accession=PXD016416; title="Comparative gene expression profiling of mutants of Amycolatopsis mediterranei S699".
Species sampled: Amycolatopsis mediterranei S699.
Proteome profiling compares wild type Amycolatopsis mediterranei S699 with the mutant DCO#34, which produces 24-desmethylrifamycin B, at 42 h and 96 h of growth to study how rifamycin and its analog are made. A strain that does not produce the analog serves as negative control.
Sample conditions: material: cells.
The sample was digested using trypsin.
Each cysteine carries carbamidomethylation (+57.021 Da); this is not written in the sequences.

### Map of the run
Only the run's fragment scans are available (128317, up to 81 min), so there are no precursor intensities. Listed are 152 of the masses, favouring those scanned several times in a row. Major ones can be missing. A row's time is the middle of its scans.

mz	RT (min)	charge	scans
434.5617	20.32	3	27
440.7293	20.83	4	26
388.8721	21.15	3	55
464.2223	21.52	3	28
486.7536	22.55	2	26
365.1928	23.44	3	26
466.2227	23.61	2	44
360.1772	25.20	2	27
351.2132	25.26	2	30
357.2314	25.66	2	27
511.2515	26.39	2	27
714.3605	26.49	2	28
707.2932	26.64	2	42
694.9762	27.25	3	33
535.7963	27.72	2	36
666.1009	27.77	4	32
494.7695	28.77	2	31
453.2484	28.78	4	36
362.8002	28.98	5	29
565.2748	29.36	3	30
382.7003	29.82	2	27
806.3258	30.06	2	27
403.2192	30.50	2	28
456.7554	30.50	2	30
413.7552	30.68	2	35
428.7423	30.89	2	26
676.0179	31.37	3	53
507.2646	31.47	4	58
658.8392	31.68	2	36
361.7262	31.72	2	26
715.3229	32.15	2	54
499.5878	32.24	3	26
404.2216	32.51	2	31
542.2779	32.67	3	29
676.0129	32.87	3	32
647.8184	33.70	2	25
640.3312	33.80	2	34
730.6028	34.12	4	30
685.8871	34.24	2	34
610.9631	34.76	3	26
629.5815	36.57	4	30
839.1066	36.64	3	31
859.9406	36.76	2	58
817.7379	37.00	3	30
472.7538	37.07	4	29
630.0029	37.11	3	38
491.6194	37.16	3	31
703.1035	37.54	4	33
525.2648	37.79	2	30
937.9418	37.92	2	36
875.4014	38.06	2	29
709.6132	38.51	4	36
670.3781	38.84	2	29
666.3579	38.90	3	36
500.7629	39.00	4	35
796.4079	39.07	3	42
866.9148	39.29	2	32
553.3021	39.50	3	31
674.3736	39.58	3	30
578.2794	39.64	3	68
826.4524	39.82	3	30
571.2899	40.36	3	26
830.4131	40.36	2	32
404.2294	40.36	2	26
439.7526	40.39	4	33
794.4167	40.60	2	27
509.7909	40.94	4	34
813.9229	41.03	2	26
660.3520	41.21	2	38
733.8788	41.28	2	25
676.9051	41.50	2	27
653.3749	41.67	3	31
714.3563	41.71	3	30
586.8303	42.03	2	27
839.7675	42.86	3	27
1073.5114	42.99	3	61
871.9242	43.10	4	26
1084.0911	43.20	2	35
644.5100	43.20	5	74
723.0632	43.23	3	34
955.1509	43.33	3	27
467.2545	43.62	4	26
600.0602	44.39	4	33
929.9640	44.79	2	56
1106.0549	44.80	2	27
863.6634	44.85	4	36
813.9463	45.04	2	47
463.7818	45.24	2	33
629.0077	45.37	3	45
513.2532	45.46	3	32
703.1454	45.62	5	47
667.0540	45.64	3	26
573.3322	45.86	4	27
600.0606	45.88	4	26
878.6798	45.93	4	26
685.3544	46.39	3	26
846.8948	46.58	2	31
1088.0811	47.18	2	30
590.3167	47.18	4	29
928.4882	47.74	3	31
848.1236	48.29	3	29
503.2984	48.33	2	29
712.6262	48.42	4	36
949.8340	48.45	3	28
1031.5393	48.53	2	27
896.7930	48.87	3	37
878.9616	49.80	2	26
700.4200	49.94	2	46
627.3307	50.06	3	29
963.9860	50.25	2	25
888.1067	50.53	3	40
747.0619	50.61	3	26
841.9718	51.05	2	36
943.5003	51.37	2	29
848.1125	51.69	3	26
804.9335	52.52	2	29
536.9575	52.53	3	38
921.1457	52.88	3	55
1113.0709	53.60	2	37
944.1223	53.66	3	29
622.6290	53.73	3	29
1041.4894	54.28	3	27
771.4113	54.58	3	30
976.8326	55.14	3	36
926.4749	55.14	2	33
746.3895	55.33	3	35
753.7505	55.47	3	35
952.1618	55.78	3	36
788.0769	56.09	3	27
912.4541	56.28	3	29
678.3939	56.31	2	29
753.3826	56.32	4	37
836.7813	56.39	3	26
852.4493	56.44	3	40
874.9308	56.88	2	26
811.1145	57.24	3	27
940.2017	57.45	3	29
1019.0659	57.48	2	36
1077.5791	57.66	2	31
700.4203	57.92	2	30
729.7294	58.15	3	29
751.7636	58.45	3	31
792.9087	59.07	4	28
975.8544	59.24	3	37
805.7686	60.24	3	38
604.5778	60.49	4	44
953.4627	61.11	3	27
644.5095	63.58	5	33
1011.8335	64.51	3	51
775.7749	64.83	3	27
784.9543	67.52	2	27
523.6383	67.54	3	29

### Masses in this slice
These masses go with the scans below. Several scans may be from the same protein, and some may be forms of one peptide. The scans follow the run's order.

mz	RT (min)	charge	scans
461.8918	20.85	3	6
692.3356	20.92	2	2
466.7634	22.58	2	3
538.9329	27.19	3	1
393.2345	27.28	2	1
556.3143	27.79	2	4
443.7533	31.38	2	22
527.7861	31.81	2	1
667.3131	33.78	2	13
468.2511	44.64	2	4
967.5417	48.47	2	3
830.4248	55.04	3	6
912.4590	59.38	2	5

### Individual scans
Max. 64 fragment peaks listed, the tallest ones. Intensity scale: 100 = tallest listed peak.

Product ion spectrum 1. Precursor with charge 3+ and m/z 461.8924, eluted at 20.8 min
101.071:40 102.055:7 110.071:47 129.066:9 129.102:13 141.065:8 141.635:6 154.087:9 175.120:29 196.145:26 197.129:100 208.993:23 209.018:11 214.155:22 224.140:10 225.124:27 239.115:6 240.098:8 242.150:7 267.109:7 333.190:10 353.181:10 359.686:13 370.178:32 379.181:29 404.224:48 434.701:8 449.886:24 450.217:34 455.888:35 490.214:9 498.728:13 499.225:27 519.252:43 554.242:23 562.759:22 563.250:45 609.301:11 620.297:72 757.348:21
Sequences that fit:
#1 QLQQEHTDAASR - almost certain
Source protein: Integral membrane protein (RAM_45910, A0A9R0P7H3)
Fragment assignments:
101.071 40 a1
102.055 7 E immonium
110.071 47 H immonium
129.066 9 none
129.102 13 none
141.065 8 none
141.635 6 none
154.087 9 none
175.120 29 y1
196.145 26 none
197.129 100 none
208.993 23 none
209.018 11 none
214.155 22 a2
224.140 10 b2-H2O
225.124 27 b2-NH3
239.115 6 HT internal
240.098 8 none
242.150 7 b2
267.109 7 EH internal
333.190 10 y3
353.181 10 b3-NH3
359.686 13 none
370.178 32 y7-H2O 2+
379.181 29 y7 2+
404.224 48 y4
434.701 8 y8-H2O 2+
449.886 24 none
450.217 34 none
455.888 35 precursor-H2O 3+
490.214 9 none
498.728 13 y9-H2O 2+
499.225 27 y9-NH3 2+
519.252 43 y5
554.242 23 none
562.759 22 y10-H2O 2+
563.250 45 y10-NH3 2+
609.301 11 b5-H2O
620.297 72 y6
757.348 21 y7

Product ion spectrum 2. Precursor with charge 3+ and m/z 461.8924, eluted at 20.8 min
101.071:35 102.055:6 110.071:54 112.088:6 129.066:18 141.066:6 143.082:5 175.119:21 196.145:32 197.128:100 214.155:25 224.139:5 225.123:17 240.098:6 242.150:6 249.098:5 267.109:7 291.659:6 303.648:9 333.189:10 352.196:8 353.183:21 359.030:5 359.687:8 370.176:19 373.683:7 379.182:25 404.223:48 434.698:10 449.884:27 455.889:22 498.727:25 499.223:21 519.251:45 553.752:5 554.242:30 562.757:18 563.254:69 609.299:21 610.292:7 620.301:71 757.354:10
The same precursor as scan 1 and at about the same time. Recurring here: scan 1's b2, y1, y3, y4, y5, y6, y7 and y7 2+.
Sequences that fit:
#1 QLQQEHTDAASR - almost certain
Source protein: Integral membrane protein (RAM_45910, A0A9R0P7H3)
Fragment assignments:
101.071 35 a1
102.055 6 E immonium
110.071 54 H immonium
112.088 6 R-NH3 immonium
129.066 18 none
141.066 6 none
143.082 5 AA internal
175.119 21 y1
196.145 32 none
197.128 100 none
214.155 25 a2
224.139 5 b2-H2O
225.123 17 b2-NH3
240.098 6 none
242.150 6 b2
249.098 5 EH-H2O internal
267.109 7 EH internal
291.659 6 none
303.648 9 none
333.189 10 y3
352.196 8 b3-H2O
353.183 21 b3-NH3
359.030 5 none
359.687 8 none
370.176 19 y7-H2O 2+
373.683 7 b6-H2O 2+
379.182 25 y7 2+
404.223 48 y4
434.698 10 y8-H2O 2+
449.884 27 none
455.889 22 precursor-H2O 3+
498.727 25 y9-H2O 2+
499.223 21 y9-NH3 2+
519.251 45 y5
553.752 5 none
554.242 30 none
562.757 18 y10-H2O 2+
563.254 69 y10-NH3 2+
609.299 21 b5-H2O
610.292 7 b5-NH3
620.301 71 y6
757.354 10 y7

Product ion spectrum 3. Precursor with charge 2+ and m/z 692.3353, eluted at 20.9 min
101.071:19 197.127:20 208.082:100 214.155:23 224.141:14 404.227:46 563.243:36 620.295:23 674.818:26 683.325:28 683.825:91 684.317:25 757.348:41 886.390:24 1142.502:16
The same neutral mass as scan 1, in a different charge state and at about the same time. The peaks in common include scan 1's y4, y6 and y7.
Sequences that fit:
#1 QLQQEHTDAASR - highly likely
Source protein: Integral membrane protein (RAM_45910, A0A9R0P7H3)
Fragment assignments:
101.071 19 a1
197.127 20 none
208.082 100 none
214.155 23 a2
224.141 14 b2-H2O
404.227 46 y4
563.243 36 y10-NH3 2+
620.295 23 y6
674.818 26 none
683.325 28 precursor-H2O 2+
683.825 91 none
684.317 25 none
757.348 41 y7
886.390 24 y8
1142.502 16 y10

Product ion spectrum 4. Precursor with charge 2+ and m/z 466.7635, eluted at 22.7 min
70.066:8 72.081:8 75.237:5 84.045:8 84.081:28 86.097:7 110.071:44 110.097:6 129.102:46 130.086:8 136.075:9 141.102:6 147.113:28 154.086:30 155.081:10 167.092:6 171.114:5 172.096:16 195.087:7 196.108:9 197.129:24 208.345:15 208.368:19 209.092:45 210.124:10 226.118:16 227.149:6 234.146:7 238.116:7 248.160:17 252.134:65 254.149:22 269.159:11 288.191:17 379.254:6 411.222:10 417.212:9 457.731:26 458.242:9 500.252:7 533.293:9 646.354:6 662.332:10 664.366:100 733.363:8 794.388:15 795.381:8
Sequences that fit:
#1 KAGEWLTK - about even
#2 PVGGFQSLK - less likely
Source protein: Sugar ABC transporter periplasmic protein (RAM_22395, A0A9R0U9M7), if the peptide is right
Fragment assignments (first sequence):
70.066 8 none
72.081 8 none
75.237 5 none
84.045 8 E-H2O immonium
84.081 28 K-NH3 immonium
86.097 7 L/I immonium
110.071 44 none
110.097 6 none
129.102 46 y1-H2O
130.086 8 y1-NH3
136.075 9 none
141.102 6 none
147.113 28 y1
154.086 30 none
155.081 10 none
167.092 6 none
171.114 5 none
172.096 16 none
195.087 7 none
196.108 9 none
197.129 24 none
208.345 15 none
208.368 19 none
209.092 45 none
210.124 10 none
226.118 16 none
227.149 6 none
234.146 7 none
238.116 7 none
248.160 17 y2
252.134 65 none
254.149 22 none
269.159 11 none
288.191 17 none
379.254 6 none
411.222 10 none
417.212 9 none
457.731 26 none
458.242 9 precursor-NH3 2+
500.252 7 none
533.293 9 none
646.354 6 none
662.332 10 none
664.366 100 none
733.363 8 none
794.388 15 none
795.381 8 none

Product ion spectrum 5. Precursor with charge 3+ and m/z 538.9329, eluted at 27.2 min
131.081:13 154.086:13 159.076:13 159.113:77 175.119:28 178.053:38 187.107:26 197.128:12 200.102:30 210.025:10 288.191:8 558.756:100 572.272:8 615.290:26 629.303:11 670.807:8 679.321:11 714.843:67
Sequences that fit:
#1 SVAQLPQGSDERGDR - highly likely
Source protein: Fused NTPase and glycosyl transferase (RAM_22060, A0A9R0NYF2)
Fragment assignments:
131.081 13 none
154.086 13 none
159.076 13 none
159.113 77 a2
175.119 28 y1
178.053 38 none
187.107 26 b2
197.128 12 none
200.102 30 AQ internal
210.025 10 none
288.191 8 none
558.756 100 y10 2+
572.272 8 none
615.290 26 y11 2+
629.303 11 none
670.807 8 y12-NH3 2+
679.321 11 y12 2+
714.843 67 y13 2+

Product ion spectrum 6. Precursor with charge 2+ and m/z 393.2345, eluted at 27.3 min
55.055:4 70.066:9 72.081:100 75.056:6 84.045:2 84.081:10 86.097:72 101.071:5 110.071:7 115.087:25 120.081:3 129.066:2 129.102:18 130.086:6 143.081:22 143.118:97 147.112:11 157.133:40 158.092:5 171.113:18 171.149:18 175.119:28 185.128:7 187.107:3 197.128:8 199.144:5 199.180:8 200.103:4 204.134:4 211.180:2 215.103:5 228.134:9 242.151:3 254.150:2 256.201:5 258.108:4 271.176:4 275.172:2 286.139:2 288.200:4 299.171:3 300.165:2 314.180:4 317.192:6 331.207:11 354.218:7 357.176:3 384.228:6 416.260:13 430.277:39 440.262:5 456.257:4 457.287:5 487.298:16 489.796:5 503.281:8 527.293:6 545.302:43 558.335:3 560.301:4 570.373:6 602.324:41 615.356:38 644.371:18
Sequences that fit:
#1 GIGAAVAAR - almost certain
Source protein: 3-oxoacyl-[acyl-carrier-protein] reductase (RAM_15980, A0A9R0U8E4)
Fragment assignments:
55.055 4 none
70.066 9 none
72.081 100 V immonium
75.056 6 none
84.045 2 none
84.081 10 none
86.097 72 L/I immonium
101.071 5 GA-CO internal
110.071 7 none
115.087 25 AA-CO internal
120.081 3 none
129.066 2 GA internal
129.102 18 none
130.086 6 none
143.081 22 AA internal
143.118 97 a2
147.112 11 none
157.133 40 none
158.092 5 y1-NH3
171.113 18 b2
171.149 18 none
175.119 28 y1
185.128 7 none
187.107 3 none
197.128 8 none
199.144 5 none
199.180 8 none
200.103 4 GAA internal
204.134 4 none
211.180 2 none
215.103 5 none
228.134 9 b3
242.151 3 IGA internal
254.150 2 none
256.201 5 none
258.108 4 none
271.176 4 a4
275.172 2 none
286.139 2 none
288.200 4 none
299.171 3 b4
300.165 2 y3-NH3
314.180 4 none
317.192 6 y3
331.207 11 none
354.218 7 none
357.176 3 none
384.228 6 precursor-H2O 2+
416.260 13 y4
430.277 39 none
440.262 5 none
456.257 4 none
457.287 5 none
487.298 16 y5
489.796 5 none
503.281 8 none
527.293 6 none
545.302 43 none
558.335 3 y6
560.301 4 none
570.373 6 none
602.324 41 none
615.356 38 y7
644.371 18 none

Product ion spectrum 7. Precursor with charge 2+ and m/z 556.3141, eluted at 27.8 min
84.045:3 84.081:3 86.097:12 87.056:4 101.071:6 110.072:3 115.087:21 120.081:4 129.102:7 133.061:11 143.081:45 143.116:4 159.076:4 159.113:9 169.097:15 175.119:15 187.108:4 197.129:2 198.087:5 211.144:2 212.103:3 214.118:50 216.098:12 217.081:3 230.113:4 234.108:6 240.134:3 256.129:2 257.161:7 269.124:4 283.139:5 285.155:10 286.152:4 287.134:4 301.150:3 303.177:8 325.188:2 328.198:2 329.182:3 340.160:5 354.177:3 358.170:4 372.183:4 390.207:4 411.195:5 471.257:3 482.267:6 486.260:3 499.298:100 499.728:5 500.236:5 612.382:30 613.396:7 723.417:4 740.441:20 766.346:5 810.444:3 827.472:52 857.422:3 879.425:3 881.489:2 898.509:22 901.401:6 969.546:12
Sequences that fit:
#1 AAAASQIPVQR - almost certain
Source protein: 3-oxoacyl-[acyl-carrier-protein] reductase (RAM_15980, A0A9R0U8E4)
Fragment assignments:
84.045 3 Q-NH3 immonium
84.081 3 none
86.097 12 L/I immonium
87.056 4 none
101.071 6 Q immonium
110.072 3 none
115.087 21 a2
120.081 4 none
129.102 7 none
133.061 11 none
143.081 45 b2
143.116 4 none
159.076 4 AS internal
159.113 9 none
169.097 15 none
175.119 15 y1
187.108 4 none
197.129 2 PV internal
198.087 5 SQ-H2O internal
211.144 2 IP internal
212.103 3 AAS-H2O internal
214.118 50 b3
216.098 12 SQ internal
217.081 3 none
230.113 4 AAS internal
234.108 6 none
240.134 3 none
256.129 2 none
257.161 7 a4
269.124 4 ASQ-H2O internal
283.139 5 none
285.155 10 b4
286.152 4 y2-NH3
287.134 4 ASQ internal
301.150 3 AAAS internal
303.177 8 y2
325.188 2 PVQ internal
328.198 2 none
329.182 3 SQI internal
340.160 5 none
354.177 3 b5-H2O
358.170 4 AASQ internal
372.183 4 b5
390.207 4 none
411.195 5 none
471.257 3 none
482.267 6 y4-NH3
486.260 3 none
499.298 100 y4
499.728 5 none
500.236 5 none
612.382 30 y5
613.396 7 none
723.417 4 y6-NH3
740.441 20 y6
766.346 5 none
810.444 3 y7-NH3
827.472 52 y7
857.422 3 none
879.425 3 none
881.489 2 y8-NH3
898.509 22 y8
901.401 6 none
969.546 12 y9

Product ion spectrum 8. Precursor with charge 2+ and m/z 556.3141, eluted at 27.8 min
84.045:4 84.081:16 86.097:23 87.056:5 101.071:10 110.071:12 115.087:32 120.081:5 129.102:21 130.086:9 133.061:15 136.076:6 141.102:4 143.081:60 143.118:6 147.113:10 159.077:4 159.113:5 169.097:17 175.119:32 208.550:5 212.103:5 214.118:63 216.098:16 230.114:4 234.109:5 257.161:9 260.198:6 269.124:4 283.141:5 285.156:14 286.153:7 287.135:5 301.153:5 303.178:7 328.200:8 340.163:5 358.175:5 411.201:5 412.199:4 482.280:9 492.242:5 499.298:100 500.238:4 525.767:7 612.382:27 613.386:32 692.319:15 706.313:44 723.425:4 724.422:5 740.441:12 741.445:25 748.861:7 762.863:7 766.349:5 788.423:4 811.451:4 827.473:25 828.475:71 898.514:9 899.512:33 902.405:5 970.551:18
Same precursor as scan 7 and at about the same time. Shared peaks include scan 7's b4, y1, y2, y4, y5, y6, y7 and y8.
Sequences that fit:
#1 AAAASQIPVQR - almost certain
Source protein: 3-oxoacyl-[acyl-carrier-protein] reductase (RAM_15980, A0A9R0U8E4)
Fragment assignments:
84.045 4 Q-NH3 immonium
84.081 16 none
86.097 23 L/I immonium
87.056 5 none
101.071 10 Q immonium
110.071 12 none
115.087 32 a2
120.081 5 none
129.102 21 none
130.086 9 none
133.061 15 none
136.076 6 none
141.102 4 none
143.081 60 b2
143.118 6 none
147.113 10 none
159.077 4 AS internal
159.113 5 none
169.097 17 none
175.119 32 y1
208.550 5 none
212.103 5 AAS-H2O internal
214.118 63 b3
216.098 16 SQ internal
230.114 4 AAS internal
234.109 5 none
257.161 9 a4
260.198 6 none
269.124 4 ASQ-H2O internal
283.141 5 none
285.156 14 b4
286.153 7 y2-NH3
287.135 5 ASQ internal
301.153 5 AAAS internal
303.178 7 y2
328.200 8 none
340.163 5 none
358.175 5 AASQ internal
411.201 5 none
412.199 4 none
482.280 9 none
492.242 5 none
499.298 100 y4
500.238 4 none
525.767 7 none
612.382 27 y5
613.386 32 none
692.319 15 none
706.313 44 none
723.425 4 none
724.422 5 none
740.441 12 y6
741.445 25 none
748.861 7 none
762.863 7 none
766.349 5 none
788.423 4 none
811.451 4 none
827.473 25 y7
828.475 71 none
898.514 9 y8
899.512 33 none
902.405 5 none
970.551 18 none

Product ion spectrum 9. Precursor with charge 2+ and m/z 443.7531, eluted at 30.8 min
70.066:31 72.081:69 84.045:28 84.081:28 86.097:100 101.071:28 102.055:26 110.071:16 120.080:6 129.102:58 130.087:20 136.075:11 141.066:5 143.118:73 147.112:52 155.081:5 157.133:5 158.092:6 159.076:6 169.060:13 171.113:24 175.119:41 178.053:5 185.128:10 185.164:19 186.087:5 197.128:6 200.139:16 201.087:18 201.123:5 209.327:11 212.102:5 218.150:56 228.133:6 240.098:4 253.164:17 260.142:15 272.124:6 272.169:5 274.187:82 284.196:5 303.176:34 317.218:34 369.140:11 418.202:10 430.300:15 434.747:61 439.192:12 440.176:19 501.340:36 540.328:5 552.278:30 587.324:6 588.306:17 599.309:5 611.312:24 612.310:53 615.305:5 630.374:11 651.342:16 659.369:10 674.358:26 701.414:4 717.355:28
Sequences that fit:
#1 QGAEAIVAK - almost certain
Source protein: 3-oxoacyl-[acyl-carrier-protein] reductase (RAM_15980, A0A9R0U8E4)
Fragment assignments:
70.066 31 none
72.081 69 V immonium
84.045 28 E-H2O immonium
84.081 28 K-NH3 immonium
86.097 100 L/I immonium
101.071 28 a1
102.055 26 E immonium
110.071 16 none
120.080 6 none
129.102 58 y1-H2O
130.087 20 y1-NH3
136.075 11 none
141.066 5 none
143.118 73 VA-CO internal
147.112 52 y1
155.081 5 none
157.133 5 AI-CO internal
158.092 6 a2
159.076 6 none
169.060 13 b2-NH3
171.113 24 VA internal
175.119 41 none
178.053 5 none
185.128 10 AI internal
185.164 19 none
186.087 5 b2
197.128 6 none
200.139 16 y2-H2O
201.087 18 AE internal
201.123 5 y2-NH3
209.327 11 none
212.102 5 none
218.150 56 y2
228.133 6 none
240.098 4 b3-NH3
253.164 17 none
260.142 15 none
272.124 6 AEA internal
272.169 5 none
274.187 82 none
284.196 5 AIV internal
303.176 34 none
317.218 34 y3
369.140 11 b4-NH3
418.202 10 none
430.300 15 y4
434.747 61 precursor-H2O 2+
439.192 12 b5-H2O
440.176 19 b5-NH3
501.340 36 y5
540.328 5 none
552.278 30 b6-H2O
587.324 6 none
588.306 17 none
599.309 5 none
611.312 24 none
612.310 53 none
615.305 5 none
630.374 11 y6
651.342 16 b7-H2O
659.369 10 none
674.358 26 none
701.414 4 y7
717.355 28 none

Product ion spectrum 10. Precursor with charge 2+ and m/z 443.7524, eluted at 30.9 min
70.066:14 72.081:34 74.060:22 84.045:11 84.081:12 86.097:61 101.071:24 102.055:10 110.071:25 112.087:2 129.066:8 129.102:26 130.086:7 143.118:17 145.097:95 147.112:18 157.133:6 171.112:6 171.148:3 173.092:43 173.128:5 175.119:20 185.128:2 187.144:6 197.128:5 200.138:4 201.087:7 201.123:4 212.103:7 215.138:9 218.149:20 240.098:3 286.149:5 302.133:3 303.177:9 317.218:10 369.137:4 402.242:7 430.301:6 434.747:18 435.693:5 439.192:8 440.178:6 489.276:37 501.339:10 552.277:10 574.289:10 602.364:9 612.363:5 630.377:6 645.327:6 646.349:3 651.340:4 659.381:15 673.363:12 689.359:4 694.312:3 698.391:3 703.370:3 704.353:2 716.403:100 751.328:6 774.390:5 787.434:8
The same precursor as scan 9 and at about the same time. Shared peaks include scan 9's y1, y2, y3, y4, y5 and y6.
Sequences that fit:
#1 QGAEAIVAK - almost certain
Source protein: 3-oxoacyl-[acyl-carrier-protein] reductase (RAM_15980, A0A9R0U8E4)
Fragment assignments:
70.066 14 none
72.081 34 V immonium
74.060 22 none
84.045 11 E-H2O immonium
84.081 12 K-NH3 immonium
86.097 61 L/I immonium
101.071 24 a1
102.055 10 E immonium
110.071 25 none
112.087 2 none
129.066 8 none
129.102 26 y1-H2O
130.086 7 y1-NH3
143.118 17 none
145.097 95 none
147.112 18 y1
157.133 6 none
171.112 6 none
171.148 3 none
173.092 43 none
173.128 5 none
175.119 20 none
185.128 2 none
187.144 6 none
197.128 5 none
200.138 4 y2-H2O
201.087 7 none
201.123 4 y2-NH3
212.103 7 none
215.138 9 none
218.149 20 y2
240.098 3 b3-NH3
286.149 5 none
302.133 3 none
303.177 9 none
317.218 10 y3
369.137 4 b4-NH3
402.242 7 none
430.301 6 y4
434.747 18 precursor-H2O 2+
435.693 5 none
439.192 8 b5-H2O
440.178 6 b5-NH3
489.276 37 none
501.339 10 y5
552.277 10 b6-H2O
574.289 10 none
602.364 9 none
612.363 5 none
630.377 6 y6
645.327 6 none
646.349 3 none
651.340 4 b7-H2O
659.381 15 none
673.363 12 none
689.359 4 none
694.312 3 none
698.391 3 none
703.370 3 none
704.353 2 none
716.403 100 none
751.328 6 none
774.390 5 none
787.434 8 none
Likely interfering peptide: TAGGLSVQR (2+), giving 173.092 b2; 175.119 y1; 303.177 y2; 402.242 y3; 489.276 y4; 602.364 y5; 659.381 y6; 716.403 y7; 787.434 y8

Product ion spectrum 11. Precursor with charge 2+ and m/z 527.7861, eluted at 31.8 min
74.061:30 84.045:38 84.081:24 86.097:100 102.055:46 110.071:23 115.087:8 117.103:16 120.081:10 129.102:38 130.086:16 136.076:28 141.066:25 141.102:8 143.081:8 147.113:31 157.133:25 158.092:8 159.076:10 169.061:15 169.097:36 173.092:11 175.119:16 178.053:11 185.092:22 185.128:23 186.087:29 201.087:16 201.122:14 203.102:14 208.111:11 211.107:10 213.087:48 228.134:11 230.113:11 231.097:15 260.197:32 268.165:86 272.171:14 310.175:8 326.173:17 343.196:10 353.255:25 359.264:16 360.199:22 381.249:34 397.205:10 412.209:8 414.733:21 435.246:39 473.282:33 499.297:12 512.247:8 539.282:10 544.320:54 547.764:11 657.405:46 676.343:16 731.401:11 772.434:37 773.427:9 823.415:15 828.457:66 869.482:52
Sequences that fit:
#1 ANPDLALANR - almost certain
Source protein: Integral membrane protein (RAM_45910, A0A9R0P7H3)
Fragment assignments:
74.061 30 none
84.045 38 none
84.081 24 none
86.097 100 L/I immonium
102.055 46 none
110.071 23 none
115.087 8 none
117.103 16 none
120.081 10 none
129.102 38 none
130.086 16 none
136.076 28 none
141.066 25 none
141.102 8 none
143.081 8 none
147.113 31 none
157.133 25 none
158.092 8 a2
159.076 10 none
169.061 15 b2-NH3
169.097 36 none
173.092 11 none
175.119 16 y1
178.053 11 none
185.092 22 none
185.128 23 none
186.087 29 b2
201.087 16 none
201.122 14 none
203.102 14 none
208.111 11 none
211.107 10 none
213.087 48 none
228.134 11 none
230.113 11 none
231.097 15 none
260.197 32 none
268.165 86 none
272.171 14 none
310.175 8 none
326.173 17 PDL internal
343.196 10 none
353.255 25 none
359.264 16 none
360.199 22 y3
381.249 34 none
397.205 10 PDLA internal
412.209 8 none
414.733 21 none
435.246 39 y8 2+
473.282 33 y4
499.297 12 none
512.247 8 none
539.282 10 none
544.320 54 y5
547.764 11 none
657.405 46 y6
676.343 16 none
731.401 11 none
772.434 37 y7
773.427 9 none
823.415 15 none
828.457 66 none
869.482 52 y8

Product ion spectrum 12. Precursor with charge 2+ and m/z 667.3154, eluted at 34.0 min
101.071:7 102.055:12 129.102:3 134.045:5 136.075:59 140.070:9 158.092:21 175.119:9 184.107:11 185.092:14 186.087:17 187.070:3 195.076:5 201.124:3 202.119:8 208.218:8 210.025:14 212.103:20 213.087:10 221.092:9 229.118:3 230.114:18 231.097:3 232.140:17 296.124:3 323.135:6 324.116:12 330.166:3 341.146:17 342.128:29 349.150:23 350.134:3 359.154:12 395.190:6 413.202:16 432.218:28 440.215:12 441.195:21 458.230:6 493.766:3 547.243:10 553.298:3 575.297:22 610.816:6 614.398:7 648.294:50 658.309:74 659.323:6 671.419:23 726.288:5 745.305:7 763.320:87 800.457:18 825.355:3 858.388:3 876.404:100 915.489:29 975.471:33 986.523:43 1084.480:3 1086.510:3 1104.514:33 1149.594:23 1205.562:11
Sequences that fit:
#1 QTEVLDTDAEGR - almost certain
Source protein: Cyclase/dehydrase (RAM_12450, A0A9R0U7X6)
Fragment assignments:
101.071 7 a1
102.055 12 E immonium
129.102 3 none
134.045 5 none
136.075 59 none
140.070 9 none
158.092 21 y1-NH3
175.119 9 y1
184.107 11 none
185.092 14 none
186.087 17 none
187.070 3 DA internal
195.076 5 none
201.124 3 EV-CO internal
202.119 8 a2
208.218 8 none
210.025 14 none
212.103 20 b2-H2O
213.087 10 b2-NH3
221.092 9 none
229.118 3 EV internal
230.114 18 b2
231.097 3 TE internal
232.140 17 y2
296.124 3 none
323.135 6 none
324.116 12 none
330.166 3 TEV internal
341.146 17 b3-H2O
342.128 29 b3-NH3
349.150 23 none
350.134 3 none
359.154 12 b3
395.190 6 none
413.202 16 none
432.218 28 y4
440.215 12 b4-H2O
441.195 21 b4-NH3
458.230 6 none
493.766 3 none
547.243 10 y5
553.298 3 b5-H2O
575.297 22 none
610.816 6 none
614.398 7 none
648.294 50 y6
658.309 74 precursor-H2O 2+
659.323 6 none
671.419 23 none
726.288 5 none
745.305 7 y7-H2O
763.320 87 y7
800.457 18 none
825.355 3 none
858.388 3 y8-H2O
876.404 100 y8
915.489 29 none
975.471 33 y9
986.523 43 none
1084.480 3 b10-H2O
1086.510 3 y10-H2O
1104.514 33 y10
1149.594 23 none
1205.562 11 y11
Likely interfering peptide: NAYADEGPTLKR (2+), giving 186.087 b2; 349.150 b3; 614.398 y5; 671.419 y6; 800.457 y7; 915.489 y8; 986.523 y9; 1149.594 y10

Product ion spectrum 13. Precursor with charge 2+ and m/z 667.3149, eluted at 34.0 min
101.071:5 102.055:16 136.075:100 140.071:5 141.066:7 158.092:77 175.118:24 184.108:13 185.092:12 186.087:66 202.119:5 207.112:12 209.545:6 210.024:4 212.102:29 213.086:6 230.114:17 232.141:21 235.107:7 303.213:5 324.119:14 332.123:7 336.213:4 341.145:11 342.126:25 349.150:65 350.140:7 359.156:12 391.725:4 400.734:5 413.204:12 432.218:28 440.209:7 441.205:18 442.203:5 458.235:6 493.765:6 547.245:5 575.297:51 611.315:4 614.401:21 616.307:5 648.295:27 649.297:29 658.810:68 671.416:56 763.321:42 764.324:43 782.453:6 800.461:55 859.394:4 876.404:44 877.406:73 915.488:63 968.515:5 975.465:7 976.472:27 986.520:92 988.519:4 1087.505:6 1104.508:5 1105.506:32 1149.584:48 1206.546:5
Same precursor as scan 12 and at about the same time. The peaks in common include scan 12's y2, y4, y5, y6, y7, y8, y9 and y10.
Sequences that fit:
#1 QTEVLDTDAEGR - almost certain
Source protein: Cyclase/dehydrase (RAM_12450, A0A9R0U7X6)
Fragment assignments:
101.071 5 a1
102.055 16 E immonium
136.075 100 none
140.071 5 none
141.066 7 none
158.092 77 y1-NH3
175.118 24 y1
184.108 13 none
185.092 12 none
186.087 66 none
202.119 5 a2
207.112 12 none
209.545 6 none
210.024 4 none
212.102 29 b2-H2O
213.086 6 b2-NH3
230.114 17 b2
232.141 21 y2
235.107 7 none
303.213 5 none
324.119 14 none
332.123 7 none
336.213 4 none
341.145 11 b3-H2O
342.126 25 b3-NH3
349.150 65 none
350.140 7 none
359.156 12 b3
391.725 4 none
400.734 5 none
413.204 12 none
432.218 28 y4
440.209 7 b4-H2O
441.205 18 b4-NH3
442.203 5 none
458.235 6 none
493.765 6 none
547.245 5 y5
575.297 51 none
611.315 4 none
614.401 21 none
616.307 5 none
648.295 27 y6
649.297 29 none
658.810 68 precursor-NH3 2+
671.416 56 none
763.321 42 y7
764.324 43 none
782.453 6 none
800.461 55 none
859.394 4 none
876.404 44 y8
877.406 73 none
915.488 63 none
968.515 5 none
975.465 7 y9
976.472 27 none
986.520 92 none
988.519 4 none
1087.505 6 y10-NH3
1104.508 5 y10
1105.506 32 none
1149.584 48 none
1206.546 5 none
Likely interfering peptide: NAYADEGPTLKR (2+), giving 186.087 b2; 303.213 y2; 349.150 b3; 614.401 y5; 671.416 y6; 800.461 y7; 915.488 y8; 986.520 y9; 1149.584 y10

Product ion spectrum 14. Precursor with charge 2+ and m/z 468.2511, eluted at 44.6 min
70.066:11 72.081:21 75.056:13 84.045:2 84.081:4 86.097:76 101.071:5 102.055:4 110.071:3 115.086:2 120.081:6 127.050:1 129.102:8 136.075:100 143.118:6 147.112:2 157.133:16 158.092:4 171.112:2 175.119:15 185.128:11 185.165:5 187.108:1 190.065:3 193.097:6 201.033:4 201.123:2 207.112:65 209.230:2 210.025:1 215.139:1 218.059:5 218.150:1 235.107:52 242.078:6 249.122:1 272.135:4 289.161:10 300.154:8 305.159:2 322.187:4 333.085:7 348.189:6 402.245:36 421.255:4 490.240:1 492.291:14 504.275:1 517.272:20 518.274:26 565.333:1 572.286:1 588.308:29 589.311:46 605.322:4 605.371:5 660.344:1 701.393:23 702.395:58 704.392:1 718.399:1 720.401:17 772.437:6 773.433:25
Sequences that fit:
#1 YALADLGGR - almost certain
Source protein: Cyclase/dehydrase (RAM_12450, A0A9R0U7X6)
Fragment assignments:
70.066 11 none
72.081 21 none
75.056 13 none
84.045 2 none
84.081 4 none
86.097 76 L/I immonium
101.071 5 none
102.055 4 none
110.071 3 none
115.086 2 none
120.081 6 none
127.050 1 none
129.102 8 none
136.075 100 Y immonium
143.118 6 LG-CO internal
147.112 2 none
157.133 16 AL-CO internal
158.092 4 y1-NH3
171.112 2 LG internal
175.119 15 y1
185.128 11 AL internal
185.165 5 none
187.108 1 none
190.065 3 none
193.097 6 none
201.033 4 none
201.123 2 none
207.112 65 a2
209.230 2 none
210.025 1 none
215.139 1 none
218.059 5 none
218.150 1 none
235.107 52 b2
242.078 6 none
249.122 1 none
272.135 4 y3-NH3
289.161 10 y3
300.154 8 LAD internal
305.159 2 none
322.187 4 none
333.085 7 none
348.189 6 b3
402.245 36 y4
421.255 4 none
490.240 1 none
492.291 14 none
504.275 1 none
517.272 20 y5
518.274 26 none
565.333 1 none
572.286 1 none
588.308 29 y6
589.311 46 none
605.322 4 none
605.371 5 none
660.344 1 none
701.393 23 y7
702.395 58 none
704.392 1 none
718.399 1 none
720.401 17 none
772.437 6 y8
773.433 25 none

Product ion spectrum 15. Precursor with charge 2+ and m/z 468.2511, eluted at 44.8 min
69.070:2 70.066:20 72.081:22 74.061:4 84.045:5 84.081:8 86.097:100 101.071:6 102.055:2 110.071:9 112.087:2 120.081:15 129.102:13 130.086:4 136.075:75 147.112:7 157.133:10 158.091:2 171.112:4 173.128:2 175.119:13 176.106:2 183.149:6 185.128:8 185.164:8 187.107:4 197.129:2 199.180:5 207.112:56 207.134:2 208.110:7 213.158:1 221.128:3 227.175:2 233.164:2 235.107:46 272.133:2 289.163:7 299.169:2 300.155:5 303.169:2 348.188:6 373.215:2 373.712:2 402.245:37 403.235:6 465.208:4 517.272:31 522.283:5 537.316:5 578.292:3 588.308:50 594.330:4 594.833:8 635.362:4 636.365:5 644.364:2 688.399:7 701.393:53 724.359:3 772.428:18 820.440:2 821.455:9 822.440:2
Same precursor as scan 14 and at about the same time. Recurring here: scan 14's b3, y1, y3, y4, y5, y6, y7 and y8.
Sequences that fit:
#1 YALADLGGR - almost certain
Source protein: Cyclase/dehydrase (RAM_12450, A0A9R0U7X6)
Fragment assignments:
69.070 2 none
70.066 20 none
72.081 22 none
74.061 4 none
84.045 5 none
84.081 8 none
86.097 100 L/I immonium
101.071 6 none
102.055 2 none
110.071 9 none
112.087 2 R-NH3 immonium
120.081 15 none
129.102 13 none
130.086 4 none
136.075 75 Y immonium
147.112 7 none
157.133 10 AL-CO internal
158.091 2 y1-NH3
171.112 4 LG internal
173.128 2 none
175.119 13 y1
176.106 2 none
183.149 6 none
185.128 8 AL internal
185.164 8 none
187.107 4 none
197.129 2 none
199.180 5 none
207.112 56 a2
207.134 2 none
208.110 7 none
213.158 1 none
221.128 3 none
227.175 2 none
233.164 2 none
235.107 46 b2
272.133 2 y3-NH3
289.163 7 y3
299.169 2 none
300.155 5 LAD internal
303.169 2 none
348.188 6 b3
373.215 2 none
373.712 2 none
402.245 37 y4
403.235 6 none
465.208 4 none
517.272 31 y5
522.283 5 none
537.316 5 none
578.292 3 none
588.308 50 y6
594.330 4 none
594.833 8 none
635.362 4 none
636.365 5 none
644.364 2 none
688.399 7 none
701.393 53 y7
724.359 3 none
772.428 18 y8
820.440 2 none
821.455 9 none
822.440 2 none

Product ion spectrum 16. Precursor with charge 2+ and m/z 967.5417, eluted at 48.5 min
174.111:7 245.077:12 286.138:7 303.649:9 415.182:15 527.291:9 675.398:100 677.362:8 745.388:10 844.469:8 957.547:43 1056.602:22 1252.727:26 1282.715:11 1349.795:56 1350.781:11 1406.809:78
Sequences that fit:
#1 VADELGPPVVLVNNAGITR - almost certain
Source protein: 3-oxoacyl-[acyl-carrier-protein] reductase (RAM_15980, A0A9R0U8E4)
Fragment assignments:
174.111 7 none
245.077 12 DE internal
286.138 7 b3
303.649 9 none
415.182 15 b4
527.291 9 none
675.398 100 y13 2+
677.362 8 none
745.388 10 y7
844.469 8 y8
957.547 43 y9
1056.602 22 y10
1252.727 26 y12
1282.715 11 none
1349.795 56 y13
1350.781 11 none
1406.809 78 y14

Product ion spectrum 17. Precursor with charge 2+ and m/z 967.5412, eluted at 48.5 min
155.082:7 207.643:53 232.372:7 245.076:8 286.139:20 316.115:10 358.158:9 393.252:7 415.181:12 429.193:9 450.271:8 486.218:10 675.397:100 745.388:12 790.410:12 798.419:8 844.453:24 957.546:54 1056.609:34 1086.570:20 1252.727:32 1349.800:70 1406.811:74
The same precursor as scan 16 and at about the same time. The peaks in common include that scan's y7, y8, y9, y10, y12, y13, y13 2+ and y14.
Sequences that fit:
#1 VADELGPPVVLVNNAGITR - almost certain
Source protein: 3-oxoacyl-[acyl-carrier-protein] reductase (RAM_15980, A0A9R0U8E4)
Fragment assignments:
155.082 7 GP internal
207.643 53 none
232.372 7 none
245.076 8 DE internal
286.139 20 b3
316.115 10 ADE internal
358.158 9 DEL internal
393.252 7 none
415.181 12 b4
429.193 9 ADEL internal
450.271 8 none
486.218 10 none
675.397 100 y13 2+
745.388 12 y7
790.410 12 none
798.419 8 none
844.453 24 y8
957.546 54 y9
1056.609 34 y10
1086.570 20 none
1252.727 32 y12
1349.800 70 y13
1406.811 74 y14

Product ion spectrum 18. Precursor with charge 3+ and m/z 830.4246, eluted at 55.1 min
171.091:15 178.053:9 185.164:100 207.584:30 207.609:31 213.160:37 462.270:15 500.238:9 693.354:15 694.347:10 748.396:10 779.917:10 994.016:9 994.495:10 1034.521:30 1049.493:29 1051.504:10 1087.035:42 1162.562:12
Sequences that fit: unknown

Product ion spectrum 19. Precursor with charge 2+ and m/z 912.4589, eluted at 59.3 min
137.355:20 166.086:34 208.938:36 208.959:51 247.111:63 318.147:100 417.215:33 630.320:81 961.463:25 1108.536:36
Sequences that fit:
#1 VM(+15.99)AVIADFPAYPEWAK - highly likely
Source protein: Cyclase/dehydrase (RAM_12450, A0A9R0U7X6)
Fragment assignments:
137.355 20 none
166.086 34 none
208.938 36 none
208.959 51 none
247.111 63 b2
318.147 100 b3
417.215 33 b4
630.320 81 y5
961.463 25 y8
1108.536 36 y9

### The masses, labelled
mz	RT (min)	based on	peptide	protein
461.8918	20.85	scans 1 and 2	QLQQEHTDAASR	Integral membrane protein (A0A9R0P7H3)
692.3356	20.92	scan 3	QLQQEHTDAASR	Integral membrane protein (A0A9R0P7H3)
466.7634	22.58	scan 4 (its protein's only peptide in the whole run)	KAGEWLTK (only a guess)	Sugar ABC transporter periplasmic protein (A0A9R0U9M7), if the peptide is right (rests on one peptide)
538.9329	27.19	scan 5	SVAQLPQGSDERGDR	Fused NTPase and glycosyl transferase (A0A9R0NYF2)
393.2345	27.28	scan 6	GIGAAVAAR	3-oxoacyl-[acyl-carrier-protein] reductase (A0A9R0U8E4)
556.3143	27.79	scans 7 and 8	AAAASQIPVQR	3-oxoacyl-[acyl-carrier-protein] reductase (A0A9R0U8E4)
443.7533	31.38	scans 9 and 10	QGAEAIVAK	3-oxoacyl-[acyl-carrier-protein] reductase (A0A9R0U8E4)
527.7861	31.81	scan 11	ANPDLALANR	Integral membrane protein (A0A9R0P7H3)
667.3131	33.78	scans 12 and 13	QTEVLDTDAEGR	Cyclase/dehydrase (A0A9R0U7X6)
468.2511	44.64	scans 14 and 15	YALADLGGR	Cyclase/dehydrase (A0A9R0U7X6)
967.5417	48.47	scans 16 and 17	VADELGPPVVLVNNAGITR	3-oxoacyl-[acyl-carrier-protein] reductase (A0A9R0U8E4)
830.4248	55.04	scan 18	unlabelled	-
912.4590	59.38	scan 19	VM(+15.99)AVIADFPAYPEWAK	Cyclase/dehydrase (A0A9R0U7X6)

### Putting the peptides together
- Scans 1, 2, 3 and 11: 2 peptides of Integral membrane protein (RAM_45910, A0A9R0P7H3). These scans cover residues 118-127 and 165-176 of its 404 residues.
- Scans 6, 7, 8, 9, 10, 16 and 17: 4 peptides of 3-oxoacyl-[acyl-carrier-protein] reductase (RAM_15980, A0A9R0U8E4). These scans cover residues 17-25, 45-53, 77-95 and 208-218 of its 253 residues.
- Scans 12, 13, 14, 15 and 19: 3 peptides of Cyclase/dehydrase (RAM_12450, A0A9R0U7X6). These scans cover residues 18-33, 37-48 and 95-103 of its 144 residues.